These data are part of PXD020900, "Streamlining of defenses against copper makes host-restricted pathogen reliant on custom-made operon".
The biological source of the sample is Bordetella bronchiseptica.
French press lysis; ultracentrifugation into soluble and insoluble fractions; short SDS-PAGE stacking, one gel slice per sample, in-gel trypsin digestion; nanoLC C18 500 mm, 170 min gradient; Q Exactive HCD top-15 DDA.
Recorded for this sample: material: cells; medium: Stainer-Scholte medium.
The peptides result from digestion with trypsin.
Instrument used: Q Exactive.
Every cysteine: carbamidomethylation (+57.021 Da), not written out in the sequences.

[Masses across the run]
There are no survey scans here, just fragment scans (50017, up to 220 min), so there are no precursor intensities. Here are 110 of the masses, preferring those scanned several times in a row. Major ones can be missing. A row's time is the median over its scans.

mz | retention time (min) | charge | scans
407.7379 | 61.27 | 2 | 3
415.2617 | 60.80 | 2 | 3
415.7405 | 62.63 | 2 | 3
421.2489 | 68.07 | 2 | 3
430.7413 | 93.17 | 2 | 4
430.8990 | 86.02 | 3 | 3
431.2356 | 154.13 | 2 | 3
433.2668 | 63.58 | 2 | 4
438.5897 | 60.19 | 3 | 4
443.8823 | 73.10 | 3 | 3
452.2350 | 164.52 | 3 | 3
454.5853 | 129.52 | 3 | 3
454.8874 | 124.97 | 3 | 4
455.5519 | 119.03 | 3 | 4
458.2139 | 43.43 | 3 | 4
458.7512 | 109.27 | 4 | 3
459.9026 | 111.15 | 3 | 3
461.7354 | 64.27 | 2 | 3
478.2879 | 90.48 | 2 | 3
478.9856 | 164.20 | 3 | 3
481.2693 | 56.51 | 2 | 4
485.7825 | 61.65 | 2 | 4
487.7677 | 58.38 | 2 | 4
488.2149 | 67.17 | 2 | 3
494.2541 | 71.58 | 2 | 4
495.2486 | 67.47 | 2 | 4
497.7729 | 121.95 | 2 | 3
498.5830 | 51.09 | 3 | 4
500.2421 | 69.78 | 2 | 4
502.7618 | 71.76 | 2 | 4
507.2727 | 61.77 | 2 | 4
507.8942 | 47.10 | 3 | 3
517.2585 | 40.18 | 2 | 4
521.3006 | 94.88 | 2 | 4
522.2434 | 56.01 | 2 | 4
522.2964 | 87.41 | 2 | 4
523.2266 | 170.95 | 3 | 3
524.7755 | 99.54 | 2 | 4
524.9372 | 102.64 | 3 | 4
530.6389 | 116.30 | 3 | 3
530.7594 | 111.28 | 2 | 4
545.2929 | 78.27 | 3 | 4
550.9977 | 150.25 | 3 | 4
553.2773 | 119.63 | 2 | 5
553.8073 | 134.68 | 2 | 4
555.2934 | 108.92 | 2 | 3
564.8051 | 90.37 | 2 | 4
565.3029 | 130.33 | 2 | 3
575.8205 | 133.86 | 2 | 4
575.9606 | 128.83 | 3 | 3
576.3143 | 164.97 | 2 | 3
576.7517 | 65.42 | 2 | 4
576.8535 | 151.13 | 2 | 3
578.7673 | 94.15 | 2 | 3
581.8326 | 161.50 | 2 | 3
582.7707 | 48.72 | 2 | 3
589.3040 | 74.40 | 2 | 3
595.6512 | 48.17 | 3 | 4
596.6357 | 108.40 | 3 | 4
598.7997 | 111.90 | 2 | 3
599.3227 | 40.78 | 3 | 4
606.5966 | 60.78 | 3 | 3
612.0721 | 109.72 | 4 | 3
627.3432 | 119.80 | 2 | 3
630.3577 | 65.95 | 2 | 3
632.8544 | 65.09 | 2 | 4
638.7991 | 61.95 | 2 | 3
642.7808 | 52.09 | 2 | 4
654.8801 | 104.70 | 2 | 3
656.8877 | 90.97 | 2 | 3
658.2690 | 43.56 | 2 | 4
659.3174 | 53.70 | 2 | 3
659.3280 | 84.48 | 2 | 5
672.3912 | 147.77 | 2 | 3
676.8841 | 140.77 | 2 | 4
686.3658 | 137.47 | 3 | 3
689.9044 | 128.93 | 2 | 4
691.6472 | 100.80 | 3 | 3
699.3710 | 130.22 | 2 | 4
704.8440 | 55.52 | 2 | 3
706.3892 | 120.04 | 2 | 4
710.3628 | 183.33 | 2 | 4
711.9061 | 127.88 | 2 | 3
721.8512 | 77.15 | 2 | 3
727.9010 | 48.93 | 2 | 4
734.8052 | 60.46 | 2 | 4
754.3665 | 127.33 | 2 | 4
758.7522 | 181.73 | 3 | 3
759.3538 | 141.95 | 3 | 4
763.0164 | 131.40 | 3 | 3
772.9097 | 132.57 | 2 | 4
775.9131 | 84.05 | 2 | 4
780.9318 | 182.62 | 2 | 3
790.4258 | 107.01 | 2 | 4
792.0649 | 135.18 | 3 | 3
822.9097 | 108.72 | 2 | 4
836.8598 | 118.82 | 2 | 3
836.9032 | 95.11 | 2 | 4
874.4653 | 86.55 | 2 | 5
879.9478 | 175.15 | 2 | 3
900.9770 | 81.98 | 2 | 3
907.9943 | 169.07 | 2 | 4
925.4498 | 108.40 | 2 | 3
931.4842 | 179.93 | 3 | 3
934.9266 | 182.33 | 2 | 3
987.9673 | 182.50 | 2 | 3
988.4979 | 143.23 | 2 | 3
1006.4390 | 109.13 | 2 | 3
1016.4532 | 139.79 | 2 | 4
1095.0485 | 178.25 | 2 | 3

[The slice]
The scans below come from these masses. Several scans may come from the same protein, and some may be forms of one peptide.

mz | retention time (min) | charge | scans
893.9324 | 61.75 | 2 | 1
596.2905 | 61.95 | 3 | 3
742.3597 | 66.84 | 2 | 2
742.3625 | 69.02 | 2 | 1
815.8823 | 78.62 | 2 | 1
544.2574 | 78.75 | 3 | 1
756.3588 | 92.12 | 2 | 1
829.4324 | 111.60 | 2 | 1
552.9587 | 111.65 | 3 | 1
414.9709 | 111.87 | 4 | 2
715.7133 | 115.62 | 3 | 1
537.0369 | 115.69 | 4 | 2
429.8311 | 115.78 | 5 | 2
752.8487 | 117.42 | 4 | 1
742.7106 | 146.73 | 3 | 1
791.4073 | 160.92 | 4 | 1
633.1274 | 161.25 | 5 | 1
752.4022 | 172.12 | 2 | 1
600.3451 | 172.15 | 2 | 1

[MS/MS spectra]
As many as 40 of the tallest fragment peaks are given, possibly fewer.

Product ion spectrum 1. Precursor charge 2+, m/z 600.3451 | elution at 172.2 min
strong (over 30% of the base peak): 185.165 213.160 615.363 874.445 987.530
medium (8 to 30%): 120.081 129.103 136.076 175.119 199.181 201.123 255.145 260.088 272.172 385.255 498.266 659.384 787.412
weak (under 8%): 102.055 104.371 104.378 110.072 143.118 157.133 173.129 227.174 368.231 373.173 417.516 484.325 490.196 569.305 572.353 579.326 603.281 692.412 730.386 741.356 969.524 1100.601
Suggested sequence: VLISGDMVLPR (0.99)
Protein: Metallo-beta-lactamase domain protein (L490_4774, A0ABR4RG76)
Fragment ions:
* 175.119 = y1
* 272.172 = y2
* 385.255 = y3
* 484.325 = y4
* 615.363 = y5
* 730.386 = y6
* 787.412 = y7
* 874.445 = y8
* 987.530 = y9
* 213.160 = b2
* 255.145 = y2-17
* 368.231 = y3-17
* 969.524 = y9-18
* 185.165 = a2
* 173.129 = internal IS-28
* 199.181 = internal LI-28
* 201.123 = internal IS
* 227.174 = internal LI
* 260.088 = internal SGD
* 373.173 = internal ISGD
Further peaks fit a co-eluting peptide: SGALHLIPVGLGDAPPER, 3+, precursor 600.33. Ions: y4 498.266, y5 569.305, b6 579.326, b7 692.412, y7 741.356

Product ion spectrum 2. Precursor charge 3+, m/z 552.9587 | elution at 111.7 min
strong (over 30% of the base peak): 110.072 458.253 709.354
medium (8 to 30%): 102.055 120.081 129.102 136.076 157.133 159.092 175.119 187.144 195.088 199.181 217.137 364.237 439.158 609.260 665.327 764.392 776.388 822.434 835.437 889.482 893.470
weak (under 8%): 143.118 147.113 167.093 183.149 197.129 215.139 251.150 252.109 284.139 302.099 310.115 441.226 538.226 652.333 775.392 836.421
Suggested sequence: LLHGDEVAIGGHPWR (0.99)
Protein: Metallo-beta-lactamase domain protein (L490_4774, A0ABR4RG76)
Fragment ions:
* 175.119 = y1
* 458.253 = y3
* 652.333 = y5
* 709.354 = y6
* 822.434 = y7
* 893.470 = y8
* 364.237 = b3
* 665.327 = b6
* 764.392 = b7
* 835.437 = b8
* 441.226 = y3-17
* 199.181 = a2
* 167.093 = internal HG-28
* 195.088 = internal HG
* 251.150 = internal LH
* 252.109 = internal GGH
* 284.139 = internal PW
* 302.099 = internal GDE
* 310.115 = internal HGD
* 439.158 = internal HGDE
* 102.055 = Imm-E
* 110.072 = Imm-H
* 159.092 = Imm-W

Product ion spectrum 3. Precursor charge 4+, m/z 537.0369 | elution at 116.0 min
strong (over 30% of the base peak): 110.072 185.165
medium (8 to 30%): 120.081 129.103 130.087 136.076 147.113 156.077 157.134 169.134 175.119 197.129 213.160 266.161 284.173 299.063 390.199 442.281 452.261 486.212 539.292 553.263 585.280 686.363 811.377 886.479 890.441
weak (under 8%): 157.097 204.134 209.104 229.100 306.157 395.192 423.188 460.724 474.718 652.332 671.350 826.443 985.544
Suggested sequence: VIVGYGHAPEHVSLFSPAHK (0.90)
Protein: Metallo-beta-lactamase domain protein (L490_4774, A0ABR4RG76)
Fragment ions:
* 147.113 = y1
* 284.173 = y2
* 452.261 = y4
* 539.292 = y5
* 686.363 = y6
* 886.479 = y8
* 985.544 = y9
* 213.160 = b2
* 129.103 = y1-18
* 130.087 = y1-17
* 266.161 = y2-18
* 185.165 = a2
* 157.097 = internal VG
* 209.104 = internal HA
* 306.157 = internal HAP
* 110.072 = Imm-H
* 120.081 = Imm-F
* 136.076 = Imm-Y

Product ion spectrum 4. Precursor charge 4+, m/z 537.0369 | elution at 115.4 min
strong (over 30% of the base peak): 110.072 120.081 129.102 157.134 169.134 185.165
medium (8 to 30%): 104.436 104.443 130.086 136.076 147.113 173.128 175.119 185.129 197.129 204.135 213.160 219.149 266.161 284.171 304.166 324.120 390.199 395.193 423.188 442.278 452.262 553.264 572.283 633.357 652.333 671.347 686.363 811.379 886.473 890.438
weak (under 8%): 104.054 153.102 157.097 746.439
The same precursor as scan 3. Shared peaks include that scan's b2, y1, y2, y4, y6 and y8.
Suggested sequence: VIVGYGHAPEHVSLFSPAHK (0.90)
Protein: Metallo-beta-lactamase domain protein (L490_4774, A0ABR4RG76)
Fragment ions:
* 147.113 = y1
* 284.171 = y2
* 452.262 = y4
* 686.363 = y6
* 886.473 = y8
* 213.160 = b2
* 129.102 = y1-18
* 130.086 = y1-17
* 266.161 = y2-18
* 185.165 = a2
* 157.097 = internal VG
* 110.072 = Imm-H
* 120.081 = Imm-F
* 136.076 = Imm-Y

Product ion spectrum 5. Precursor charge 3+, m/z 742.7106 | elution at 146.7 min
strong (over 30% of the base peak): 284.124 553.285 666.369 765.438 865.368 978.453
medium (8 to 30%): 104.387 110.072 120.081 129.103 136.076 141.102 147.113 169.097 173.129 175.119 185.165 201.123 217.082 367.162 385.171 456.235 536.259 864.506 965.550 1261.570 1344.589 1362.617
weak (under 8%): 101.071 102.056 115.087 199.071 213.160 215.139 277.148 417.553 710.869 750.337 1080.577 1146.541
Suggested sequence: SLDRYDDLPADTVVLPSHGR (0.99)
Protein: Metallo-beta-lactamase domain protein (L490_4774, A0ABR4RG76)
Fragment ions:
* 175.119 = y1
* 456.235 = y4
* 553.285 = y5
* 277.148 = y5(2+)
* 666.369 = y6
* 765.438 = y7
* 864.506 = y8
* 965.550 = y9
* 1080.577 = y10
* 201.123 = b2
* 750.337 = b6
* 865.368 = b7
* 978.453 = b8
* 1146.541 = b10
* 1261.570 = b11
* 1362.617 = b12
* 536.259 = y5-17
* 367.162 = b6-17(2+)
* 173.129 = a2
* 141.102 = internal PA-28
* 169.097 = internal PA
* 185.165 = internal VL-28
* 199.071 = internal DT-18
* 213.160 = internal VL
* 217.082 = internal DT
* 284.124 = internal PAD
* 385.171 = internal PADT
* 110.072 = Imm-H
* 136.076 = Imm-Y

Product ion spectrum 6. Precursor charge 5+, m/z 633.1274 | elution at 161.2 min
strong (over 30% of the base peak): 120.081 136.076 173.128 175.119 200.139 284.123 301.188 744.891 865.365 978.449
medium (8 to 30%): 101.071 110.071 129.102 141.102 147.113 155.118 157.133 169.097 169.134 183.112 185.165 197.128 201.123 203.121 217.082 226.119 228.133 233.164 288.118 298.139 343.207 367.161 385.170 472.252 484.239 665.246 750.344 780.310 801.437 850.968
Compared with scan 5, the neutral mass is about 935.49 Da heavier. Shared peaks include scan 5's b2, b6, b7, b8 and y1. Shifted by that mass, divided by the ion's charge: scan 5's y5(2+) to 744.891 (y13(2+) here).
Suggested sequence: SLDRYDDLPADTVVLPSHGRPFVGLHER (0.90)
Protein: Metallo-beta-lactamase domain protein (L490_4774, A0ABR4RG76)
Fragment ions:
* 175.119 = y1
* 744.891 = y13(2+)
* 801.437 = y14(2+)
* 850.968 = y15(2+)
* 201.123 = b2
* 472.252 = b4
* 750.344 = b6
* 865.365 = b7
* 978.449 = b8
* 183.112 = b2-18
* 298.139 = b3-18
* 367.161 = b6-17(2+)
* 173.128 = a2
* 141.102 = internal PA-28
* 169.097 = internal PA
* 217.082 = internal DT
* 284.123 = internal PAD
* 288.118 = internal ADT
* 385.170 = internal PADT
* 484.239 = internal PADTV
* 110.071 = Imm-H
* 120.081 = Imm-F
* 136.076 = Imm-Y

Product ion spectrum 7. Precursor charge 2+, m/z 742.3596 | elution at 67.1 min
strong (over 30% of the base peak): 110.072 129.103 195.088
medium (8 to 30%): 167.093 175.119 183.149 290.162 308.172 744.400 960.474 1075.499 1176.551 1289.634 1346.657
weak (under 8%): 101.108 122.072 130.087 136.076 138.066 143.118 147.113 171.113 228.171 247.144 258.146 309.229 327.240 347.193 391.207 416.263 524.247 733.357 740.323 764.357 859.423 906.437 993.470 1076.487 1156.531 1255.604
Suggested sequence: HGLTDTDAQEQIR (0.99)
Protein: Metallo-beta-lactamase domain protein (L490_4774, A0ABR4RG76)
Fragment ions:
* 175.119 = y1
* 416.263 = y3
* 744.400 = y6
* 859.423 = y7
* 960.474 = y8
* 1075.499 = y9
* 1176.551 = y10
* 1289.634 = y11
* 1346.657 = y12
* 195.088 = b2
* 308.172 = b3
* 524.247 = b5
* 740.323 = b7
* 290.162 = b3-18
* 391.207 = b4-18
* 167.093 = a2
* 733.357 = p-18(2+)
* 143.118 = internal GL-28
* 171.113 = internal GL
* 110.072 = Imm-H

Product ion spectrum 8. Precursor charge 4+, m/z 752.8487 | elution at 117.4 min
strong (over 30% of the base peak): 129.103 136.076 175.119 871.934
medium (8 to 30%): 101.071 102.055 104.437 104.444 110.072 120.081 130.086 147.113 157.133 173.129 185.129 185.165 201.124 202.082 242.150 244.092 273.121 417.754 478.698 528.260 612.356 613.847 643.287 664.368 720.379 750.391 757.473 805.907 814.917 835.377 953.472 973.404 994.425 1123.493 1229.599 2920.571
Suggested sequence: unknown

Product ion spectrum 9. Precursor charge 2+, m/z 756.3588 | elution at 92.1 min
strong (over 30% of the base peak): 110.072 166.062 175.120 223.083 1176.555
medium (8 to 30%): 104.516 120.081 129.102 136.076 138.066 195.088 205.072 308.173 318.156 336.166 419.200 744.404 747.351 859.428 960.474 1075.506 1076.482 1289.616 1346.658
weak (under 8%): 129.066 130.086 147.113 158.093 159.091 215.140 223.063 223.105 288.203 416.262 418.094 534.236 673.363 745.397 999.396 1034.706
Relative to scan 7, this peptide measures about 28.00 Da heavier. Recurring here: that scan's y1, y3, y6, y7, y8, y9, y10 and y12. Moved by the same mass: scan 7's b2 to 223.083, b3 to 336.166.
Suggested sequence: (+27.99)-HGLTDTDAQEQIR (0.90)
Protein: Metallo-beta-lactamase domain protein (L490_4774, A0ABR4RG76)
Fragment ions:
* 175.120 = y1
* 288.203 = y2
* 416.262 = y3
* 673.363 = y5
* 744.404 = y6
* 859.428 = y7
* 960.474 = y8
* 1075.506 = y9
* 1176.555 = y10
* 1346.658 = y12
* 166.062 = b1
* 223.083 = b2
* 336.166 = b3
* 158.093 = y1-17
* 205.072 = b2-18
* 318.156 = b3-18
* 419.200 = b4-18
* 534.236 = b5-18
* 138.066 = a1
* 195.088 = a2
* 308.173 = a3
* 747.351 = p-18(2+)
* 215.140 = internal LT
* 110.072 = Imm-H

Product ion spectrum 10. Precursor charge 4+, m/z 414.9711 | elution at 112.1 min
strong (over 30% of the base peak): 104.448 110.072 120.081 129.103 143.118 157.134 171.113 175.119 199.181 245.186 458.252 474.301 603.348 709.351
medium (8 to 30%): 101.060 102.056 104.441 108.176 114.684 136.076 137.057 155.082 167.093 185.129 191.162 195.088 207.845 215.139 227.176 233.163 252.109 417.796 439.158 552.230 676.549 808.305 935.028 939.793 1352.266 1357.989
Same neutral mass as scan 2, at another charge and at about the same time. The peaks in common include that scan's y1, y3 and y6.
Suggested sequence: LLHGDEVAIGGHPWR (0.90)
Protein: Metallo-beta-lactamase domain protein (L490_4774, A0ABR4RG76)
Fragment ions:
* 175.119 = y1
* 458.252 = y3
* 709.351 = y6
* 227.176 = b2
* 199.181 = a2
* 252.109 = internal GGH
* 439.158 = internal HGDE
* 102.056 = Imm-E
* 110.072 = Imm-H

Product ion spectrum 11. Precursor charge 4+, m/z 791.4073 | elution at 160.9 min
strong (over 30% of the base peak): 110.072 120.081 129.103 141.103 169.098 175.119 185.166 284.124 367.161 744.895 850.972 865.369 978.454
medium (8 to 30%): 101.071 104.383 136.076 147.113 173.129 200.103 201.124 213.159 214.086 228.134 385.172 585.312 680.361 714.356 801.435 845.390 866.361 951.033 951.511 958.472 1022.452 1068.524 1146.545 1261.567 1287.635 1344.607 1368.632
Suggested sequence: SLDRYDDLPADTVVLPSHGRPFVGLHER with an M+1 precursor (0.90)
Protein: Metallo-beta-lactamase domain protein (L490_4774, A0ABR4RG76)
Fragment ions:
* 175.119 = y1
* 744.895 = y13(2+)
* 801.435 = y14(2+)
* 850.972 = y15(2+)
* 951.033 = y17(2+)
* 201.124 = b2
* 865.369 = b7
* 978.454 = b8
* 1146.545 = b10
* 1261.567 = b11
* 367.161 = b6-17(2+)
* 1344.607 = b12-18
* 173.129 = a2
* 141.103 = internal PA-28
* 169.098 = internal PA
* 185.166 = internal VL-28
* 213.159 = internal VL
* 284.124 = internal PAD
* 385.172 = internal PADT
* 110.072 = Imm-H
* 120.081 = Imm-F
* 136.076 = Imm-Y

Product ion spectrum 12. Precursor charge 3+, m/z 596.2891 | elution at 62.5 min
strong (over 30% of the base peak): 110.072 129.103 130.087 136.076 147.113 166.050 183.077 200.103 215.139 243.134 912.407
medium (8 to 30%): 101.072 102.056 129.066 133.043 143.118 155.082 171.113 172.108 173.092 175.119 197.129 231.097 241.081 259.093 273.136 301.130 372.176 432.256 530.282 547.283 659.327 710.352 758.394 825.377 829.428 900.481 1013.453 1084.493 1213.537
Suggested sequence: RTDGGASGGQAAVEHFAR (0.90)
Protein: Metallo-beta-lactamase domain protein (L490_4774, A0ABR4RG76)
Fragment ions:
* 175.119 = y1
* 530.282 = y4
* 659.327 = y5
* 758.394 = y6
* 829.428 = y7
* 900.481 = y8
* 101.072 = Imm-Q
* 102.056 = Imm-E
* 110.072 = Imm-H

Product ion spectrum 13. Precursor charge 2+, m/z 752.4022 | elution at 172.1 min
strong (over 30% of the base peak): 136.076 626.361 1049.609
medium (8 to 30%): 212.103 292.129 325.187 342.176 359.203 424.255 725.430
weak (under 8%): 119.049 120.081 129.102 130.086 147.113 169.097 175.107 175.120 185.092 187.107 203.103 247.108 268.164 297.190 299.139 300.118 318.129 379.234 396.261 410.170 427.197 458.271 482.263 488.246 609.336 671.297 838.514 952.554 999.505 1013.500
Suggested sequence: AGYYPNLVPAVPSR (0.99)
Protein: Metallo-beta-lactamase domain protein (L490_4774, A0ABR4RG76)
Fragment ions:
* 175.120 = y1
* 359.203 = y3
* 458.271 = y4
* 626.361 = y6
* 725.430 = y7
* 838.514 = y8
* 952.554 = y9
* 1049.609 = y10
* 292.129 = b3
* 342.176 = y3-17
* 609.336 = y6-17
* 169.097 = internal PA
* 185.092 = internal PS
* 212.103 = internal PN
* 268.164 = internal VPA
* 325.187 = internal PNL
* 424.255 = internal PNLV
* 136.076 = Imm-Y

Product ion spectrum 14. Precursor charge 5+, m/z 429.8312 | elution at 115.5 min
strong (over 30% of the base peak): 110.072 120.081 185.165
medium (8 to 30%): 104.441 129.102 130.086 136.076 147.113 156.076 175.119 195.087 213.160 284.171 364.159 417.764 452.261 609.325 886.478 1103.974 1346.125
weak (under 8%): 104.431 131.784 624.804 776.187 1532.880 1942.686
The same neutral mass as scan 3, in a different charge state and at about the same time. The peaks in common include scan 3's b2, y1, y2, y4 and y8.
Suggested sequence: VIVGYGHAPEHVSLFSPAHK (0.90)
Protein: Metallo-beta-lactamase domain protein (L490_4774, A0ABR4RG76)
Fragment ions:
* 147.113 = y1
* 284.171 = y2
* 452.261 = y4
* 886.478 = y8
* 213.160 = b2
* 129.102 = y1-18
* 130.086 = y1-17
* 185.165 = a2
* 195.087 = internal GH
* 364.159 = internal PEH
* 110.072 = Imm-H
* 120.081 = Imm-F
* 136.076 = Imm-Y

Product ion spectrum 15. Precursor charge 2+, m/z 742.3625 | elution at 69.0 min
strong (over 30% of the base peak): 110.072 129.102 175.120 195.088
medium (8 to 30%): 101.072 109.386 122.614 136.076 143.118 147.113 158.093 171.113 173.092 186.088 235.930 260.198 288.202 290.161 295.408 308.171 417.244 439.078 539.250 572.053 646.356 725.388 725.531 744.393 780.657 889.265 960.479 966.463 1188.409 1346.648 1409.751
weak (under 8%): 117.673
The same precursor as scan 7, but 2 min later. The peaks in common include scan 7's b2, b3, y1, y6, y8 and y12.
Suggested sequence: HGLTDTDAQEQIR (0.99)
Protein: Metallo-beta-lactamase domain protein (L490_4774, A0ABR4RG76)
Fragment ions:
* 175.120 = y1
* 288.202 = y2
* 744.393 = y6
* 960.479 = y8
* 1346.648 = y12
* 195.088 = b2
* 308.171 = b3
* 158.093 = y1-17
* 290.161 = b3-18
* 143.118 = internal GL-28
* 171.113 = internal GL
* 101.072 = Imm-Q
* 110.072 = Imm-H

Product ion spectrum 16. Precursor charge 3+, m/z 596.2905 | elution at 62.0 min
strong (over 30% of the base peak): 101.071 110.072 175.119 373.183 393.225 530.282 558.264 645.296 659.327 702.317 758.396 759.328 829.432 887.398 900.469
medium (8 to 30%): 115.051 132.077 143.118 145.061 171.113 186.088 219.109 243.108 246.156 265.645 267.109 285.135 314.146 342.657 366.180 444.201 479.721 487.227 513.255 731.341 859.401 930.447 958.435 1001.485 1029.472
Same precursor as scan 12. Recurring here: scan 12's y1, y4, y5, y6, y7 and y8.
Suggested sequence: RTDGGASGGQAAVEHFAR (0.99)
Protein: Metallo-beta-lactamase domain protein (L490_4774, A0ABR4RG76)
Fragment ions:
* 175.119 = y1
* 246.156 = y2
* 393.225 = y3
* 530.282 = y4
* 265.645 = y4(2+)
* 659.327 = y5
* 758.396 = y6
* 829.432 = y7
* 900.469 = y8
* 373.183 = b3
* 487.227 = b5
* 558.264 = b6
* 645.296 = b7
* 702.317 = b8
* 887.398 = b10
* 444.201 = b10(2+)
* 958.435 = b11
* 479.721 = b11(2+)
* 1029.472 = b12
* 513.255 = y4-17
* 314.146 = b7-18(2+)
* 342.657 = b8-18(2+)
* 859.401 = a10
* 115.051 = internal GG
* 143.118 = internal AV-28
* 145.061 = internal SG
* 171.113 = internal AV
* 186.088 = internal GQ
* 243.108 = internal GGQ
* 267.109 = internal EH
* 285.135 = internal HF
* 366.180 = internal VEH
* 101.071 = Imm-Q
* 110.072 = Imm-H

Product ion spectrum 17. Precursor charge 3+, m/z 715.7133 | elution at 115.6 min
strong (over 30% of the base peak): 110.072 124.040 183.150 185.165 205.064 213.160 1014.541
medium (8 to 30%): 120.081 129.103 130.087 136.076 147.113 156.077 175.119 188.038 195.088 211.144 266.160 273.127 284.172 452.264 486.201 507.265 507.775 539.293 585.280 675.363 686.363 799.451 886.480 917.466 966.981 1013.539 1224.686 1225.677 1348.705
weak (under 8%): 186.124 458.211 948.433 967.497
The same neutral mass as scan 3, at another charge and at about the same time. Recurring here: scan 3's b2, y1, y2, y4, y5, y6 and y8.
Suggested sequence: VIVGYGHAPEHVSLFSPAHK (0.99)
Protein: Metallo-beta-lactamase domain protein (L490_4774, A0ABR4RG76)
Fragment ions:
* 147.113 = y1
* 284.172 = y2
* 452.264 = y4
* 539.293 = y5
* 686.363 = y6
* 799.451 = y7
* 886.480 = y8
* 1348.705 = y12
* 213.160 = b2
* 129.103 = y1-18
* 130.087 = y1-17
* 266.160 = y2-18
* 185.165 = a2
* 195.088 = internal GH
* 110.072 = Imm-H
* 120.081 = Imm-F
* 136.076 = Imm-Y

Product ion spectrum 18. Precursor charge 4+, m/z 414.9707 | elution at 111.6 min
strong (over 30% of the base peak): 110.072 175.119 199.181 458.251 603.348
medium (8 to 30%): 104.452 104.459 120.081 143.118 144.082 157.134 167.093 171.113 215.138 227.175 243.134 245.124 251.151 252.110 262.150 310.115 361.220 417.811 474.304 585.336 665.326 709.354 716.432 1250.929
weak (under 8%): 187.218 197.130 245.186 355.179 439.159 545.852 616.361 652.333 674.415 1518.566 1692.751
The same neutral mass as scan 2, in a different charge state and at about the same time. Recurring here: that scan's b6, y1, y3, y5 and y6.
Suggested sequence: LLHGDEVAIGGHPWR (0.90)
Protein: Metallo-beta-lactamase domain protein (L490_4774, A0ABR4RG76)
Fragment ions:
* 175.119 = y1
* 458.251 = y3
* 652.333 = y5
* 709.354 = y6
* 355.179 = y6(2+)
* 227.175 = b2
* 665.326 = b6
* 199.181 = a2
* 252.110 = internal GGH
* 310.115 = internal HGD
* 439.159 = internal HGDE
* 110.072 = Imm-H
Further peaks fit a co-eluting peptide: LLEIVSR, 2+, precursor 415.26. Ions: y2 262.150, y3 361.220, y4 474.304, y5 603.348, y6 716.432

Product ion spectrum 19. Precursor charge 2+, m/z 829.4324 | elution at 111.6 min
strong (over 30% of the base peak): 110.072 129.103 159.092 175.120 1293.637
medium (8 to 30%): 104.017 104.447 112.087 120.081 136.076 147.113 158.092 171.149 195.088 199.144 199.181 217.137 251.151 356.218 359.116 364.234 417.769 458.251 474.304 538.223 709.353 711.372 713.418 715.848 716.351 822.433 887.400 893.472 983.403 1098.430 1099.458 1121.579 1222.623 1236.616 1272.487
Suggested sequence: LLHGDEVAIGGHPWR with an M+1 precursor (0.99)
Protein: Metallo-beta-lactamase domain protein (L490_4774, A0ABR4RG76)
Fragment ions:
* 175.120 = y1
* 458.251 = y3
* 709.353 = y6
* 822.433 = y7
* 893.472 = y8
* 1121.579 = y10
* 1236.616 = y11
* 1293.637 = y12
* 715.848 = y13(2+)
* 364.234 = b3
* 158.092 = y1-17
* 199.181 = a2
* 195.088 = internal HG
* 251.151 = internal LH
* 110.072 = Imm-H
* 112.087 = Imm-R-17
* 159.092 = Imm-W
* 716.351 = y13(2+)+i

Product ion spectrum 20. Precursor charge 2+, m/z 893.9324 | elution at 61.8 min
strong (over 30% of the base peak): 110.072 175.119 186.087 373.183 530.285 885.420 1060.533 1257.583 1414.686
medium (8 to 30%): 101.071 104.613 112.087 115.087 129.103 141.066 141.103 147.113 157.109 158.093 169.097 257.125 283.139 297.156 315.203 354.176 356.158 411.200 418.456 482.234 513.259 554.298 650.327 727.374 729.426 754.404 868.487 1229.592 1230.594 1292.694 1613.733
The same neutral mass as scan 16, at another charge and at about the same time. Recurring here: scan 16's b3, y1 and y4.
Suggested sequence: RTDGGASGGQAAVEHFAR (0.60)
Protein: Metallo-beta-lactamase domain protein (L490_4774, A0ABR4RG76), if the peptide is right
Fragment ions:
* 175.119 = y1
* 530.285 = y4
* 1229.592 = y12
* 1414.686 = y15
* 373.183 = b3
* 1257.583 = b14
* 157.109 = y1-18
* 158.093 = y1-17
* 513.259 = y4-17
* 1613.733 = y17-17
* 356.158 = b3-17
* 885.420 = p-17(2+)
* 101.071 = Imm-Q
* 110.072 = Imm-H
* 112.087 = Imm-R-17
* 1230.594 = y12+i
Further peaks fit a co-eluting peptide: GGAAPAGQQPAPGQQAPAQQPAKQEPAK, 3+, precursor 893.79. Ions: y1 147.113, b3 186.087, b4 257.125, y3 315.203, b5 354.176, b7 482.234, y8 868.487, y12 1292.694

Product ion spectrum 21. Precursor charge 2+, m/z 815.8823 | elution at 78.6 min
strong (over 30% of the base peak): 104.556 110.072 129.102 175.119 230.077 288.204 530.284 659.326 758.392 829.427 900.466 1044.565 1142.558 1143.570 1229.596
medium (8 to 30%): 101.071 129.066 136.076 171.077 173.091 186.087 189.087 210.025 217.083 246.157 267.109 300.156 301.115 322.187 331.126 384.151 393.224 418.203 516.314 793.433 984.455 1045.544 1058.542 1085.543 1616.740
Relative to scan 12, this peptide measures about 156.10 Da lighter. Shared peaks include scan 12's y1, y4, y5, y6, y7 and y8.
Suggested sequence: TDGGASGGQAAVEHFAR (0.99)
Protein: Metallo-beta-lactamase domain protein (L490_4774, A0ABR4RG76)
Fragment ions:
* 175.119 = y1
* 246.157 = y2
* 393.224 = y3
* 530.284 = y4
* 659.326 = y5
* 758.392 = y6
* 829.427 = y7
* 900.466 = y8
* 1085.543 = y10
* 1142.558 = y11
* 1229.596 = y12
* 217.083 = b2
* 331.126 = b4
* 384.151 = b5-18
* 189.087 = a2
* 129.066 = internal GA
* 186.087 = internal GQ
* 230.077 = internal DGG
* 267.109 = internal EH
* 300.156 = internal AVE
* 301.115 = internal DGGA
* 101.071 = Imm-Q
* 110.072 = Imm-H
* 1143.570 = y11+i

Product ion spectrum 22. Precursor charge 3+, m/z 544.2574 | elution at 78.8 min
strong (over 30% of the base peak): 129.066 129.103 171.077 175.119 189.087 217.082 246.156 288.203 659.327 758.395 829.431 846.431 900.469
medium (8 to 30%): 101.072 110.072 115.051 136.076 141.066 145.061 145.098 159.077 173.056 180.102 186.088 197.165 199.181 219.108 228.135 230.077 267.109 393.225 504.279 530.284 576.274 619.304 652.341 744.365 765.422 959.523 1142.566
Same neutral mass as scan 21, in a different charge state and at about the same time. Shared peaks include that scan's y2, y3, y4, y5, y6, y7, y8 and y11.
Suggested sequence: TDGGASGGQAAVEHFAR (0.99)
Protein: Metallo-beta-lactamase domain protein (L490_4774, A0ABR4RG76)
Fragment ions:
* 175.119 = y1
* 246.156 = y2
* 393.225 = y3
* 530.284 = y4
* 659.327 = y5
* 758.395 = y6
* 829.431 = y7
* 900.469 = y8
* 1142.566 = y11
* 217.082 = b2
* 189.087 = a2
* 186.088 = internal GGA
* 230.077 = internal DGG
* 101.072 = Imm-Q
* 110.072 = Imm-H

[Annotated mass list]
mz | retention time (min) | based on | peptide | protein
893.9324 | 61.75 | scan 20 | RTDGGASGGQAAVEHFAR (uncertain) | Metallo-beta-lactamase domain protein (A0ABR4RG76), if the peptide is right
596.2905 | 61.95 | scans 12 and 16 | RTDGGASGGQAAVEHFAR | Metallo-beta-lactamase domain protein (A0ABR4RG76)
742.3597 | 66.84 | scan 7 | HGLTDTDAQEQIR | Metallo-beta-lactamase domain protein (A0ABR4RG76)
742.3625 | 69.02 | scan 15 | HGLTDTDAQEQIR | Metallo-beta-lactamase domain protein (A0ABR4RG76)
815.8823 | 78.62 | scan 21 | TDGGASGGQAAVEHFAR | Metallo-beta-lactamase domain protein (A0ABR4RG76)
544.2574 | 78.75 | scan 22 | TDGGASGGQAAVEHFAR | Metallo-beta-lactamase domain protein (A0ABR4RG76)
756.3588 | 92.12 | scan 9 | (+27.99)-HGLTDTDAQEQIR | Metallo-beta-lactamase domain protein (A0ABR4RG76)
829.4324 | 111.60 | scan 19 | LLHGDEVAIGGHPWR with an M+1 precursor | Metallo-beta-lactamase domain protein (A0ABR4RG76)
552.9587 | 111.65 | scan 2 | LLHGDEVAIGGHPWR | Metallo-beta-lactamase domain protein (A0ABR4RG76)
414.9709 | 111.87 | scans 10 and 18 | LLHGDEVAIGGHPWR | Metallo-beta-lactamase domain protein (A0ABR4RG76)
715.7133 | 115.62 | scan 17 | VIVGYGHAPEHVSLFSPAHK | Metallo-beta-lactamase domain protein (A0ABR4RG76)
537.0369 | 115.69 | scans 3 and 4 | VIVGYGHAPEHVSLFSPAHK | Metallo-beta-lactamase domain protein (A0ABR4RG76)
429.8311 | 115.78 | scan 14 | VIVGYGHAPEHVSLFSPAHK | Metallo-beta-lactamase domain protein (A0ABR4RG76)
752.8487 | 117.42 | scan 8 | no label | -
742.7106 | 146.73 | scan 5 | SLDRYDDLPADTVVLPSHGR | Metallo-beta-lactamase domain protein (A0ABR4RG76)
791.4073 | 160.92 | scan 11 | SLDRYDDLPADTVVLPSHGRPFVGLHER with an M+1 precursor | Metallo-beta-lactamase domain protein (A0ABR4RG76)
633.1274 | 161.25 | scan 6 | SLDRYDDLPADTVVLPSHGRPFVGLHER | Metallo-beta-lactamase domain protein (A0ABR4RG76)
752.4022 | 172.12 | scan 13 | AGYYPNLVPAVPSR | Metallo-beta-lactamase domain protein (A0ABR4RG76)
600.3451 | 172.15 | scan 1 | VLISGDMVLPR | Metallo-beta-lactamase domain protein (A0ABR4RG76)

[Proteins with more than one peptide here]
- Scans 1, 2, 3, 4, 5, 6, 7, 9, 10, 11, 12, 13, 14, 15, 16, 17, 18, 19, 21 and 22: 9 peptides of Metallo-beta-lactamase domain protein (L490_4774, A0ABR4RG76). These scans cover residues 130-160, 163-176, 180-225 and 248-275 of its 352 residues. Scan 20 may belong here too.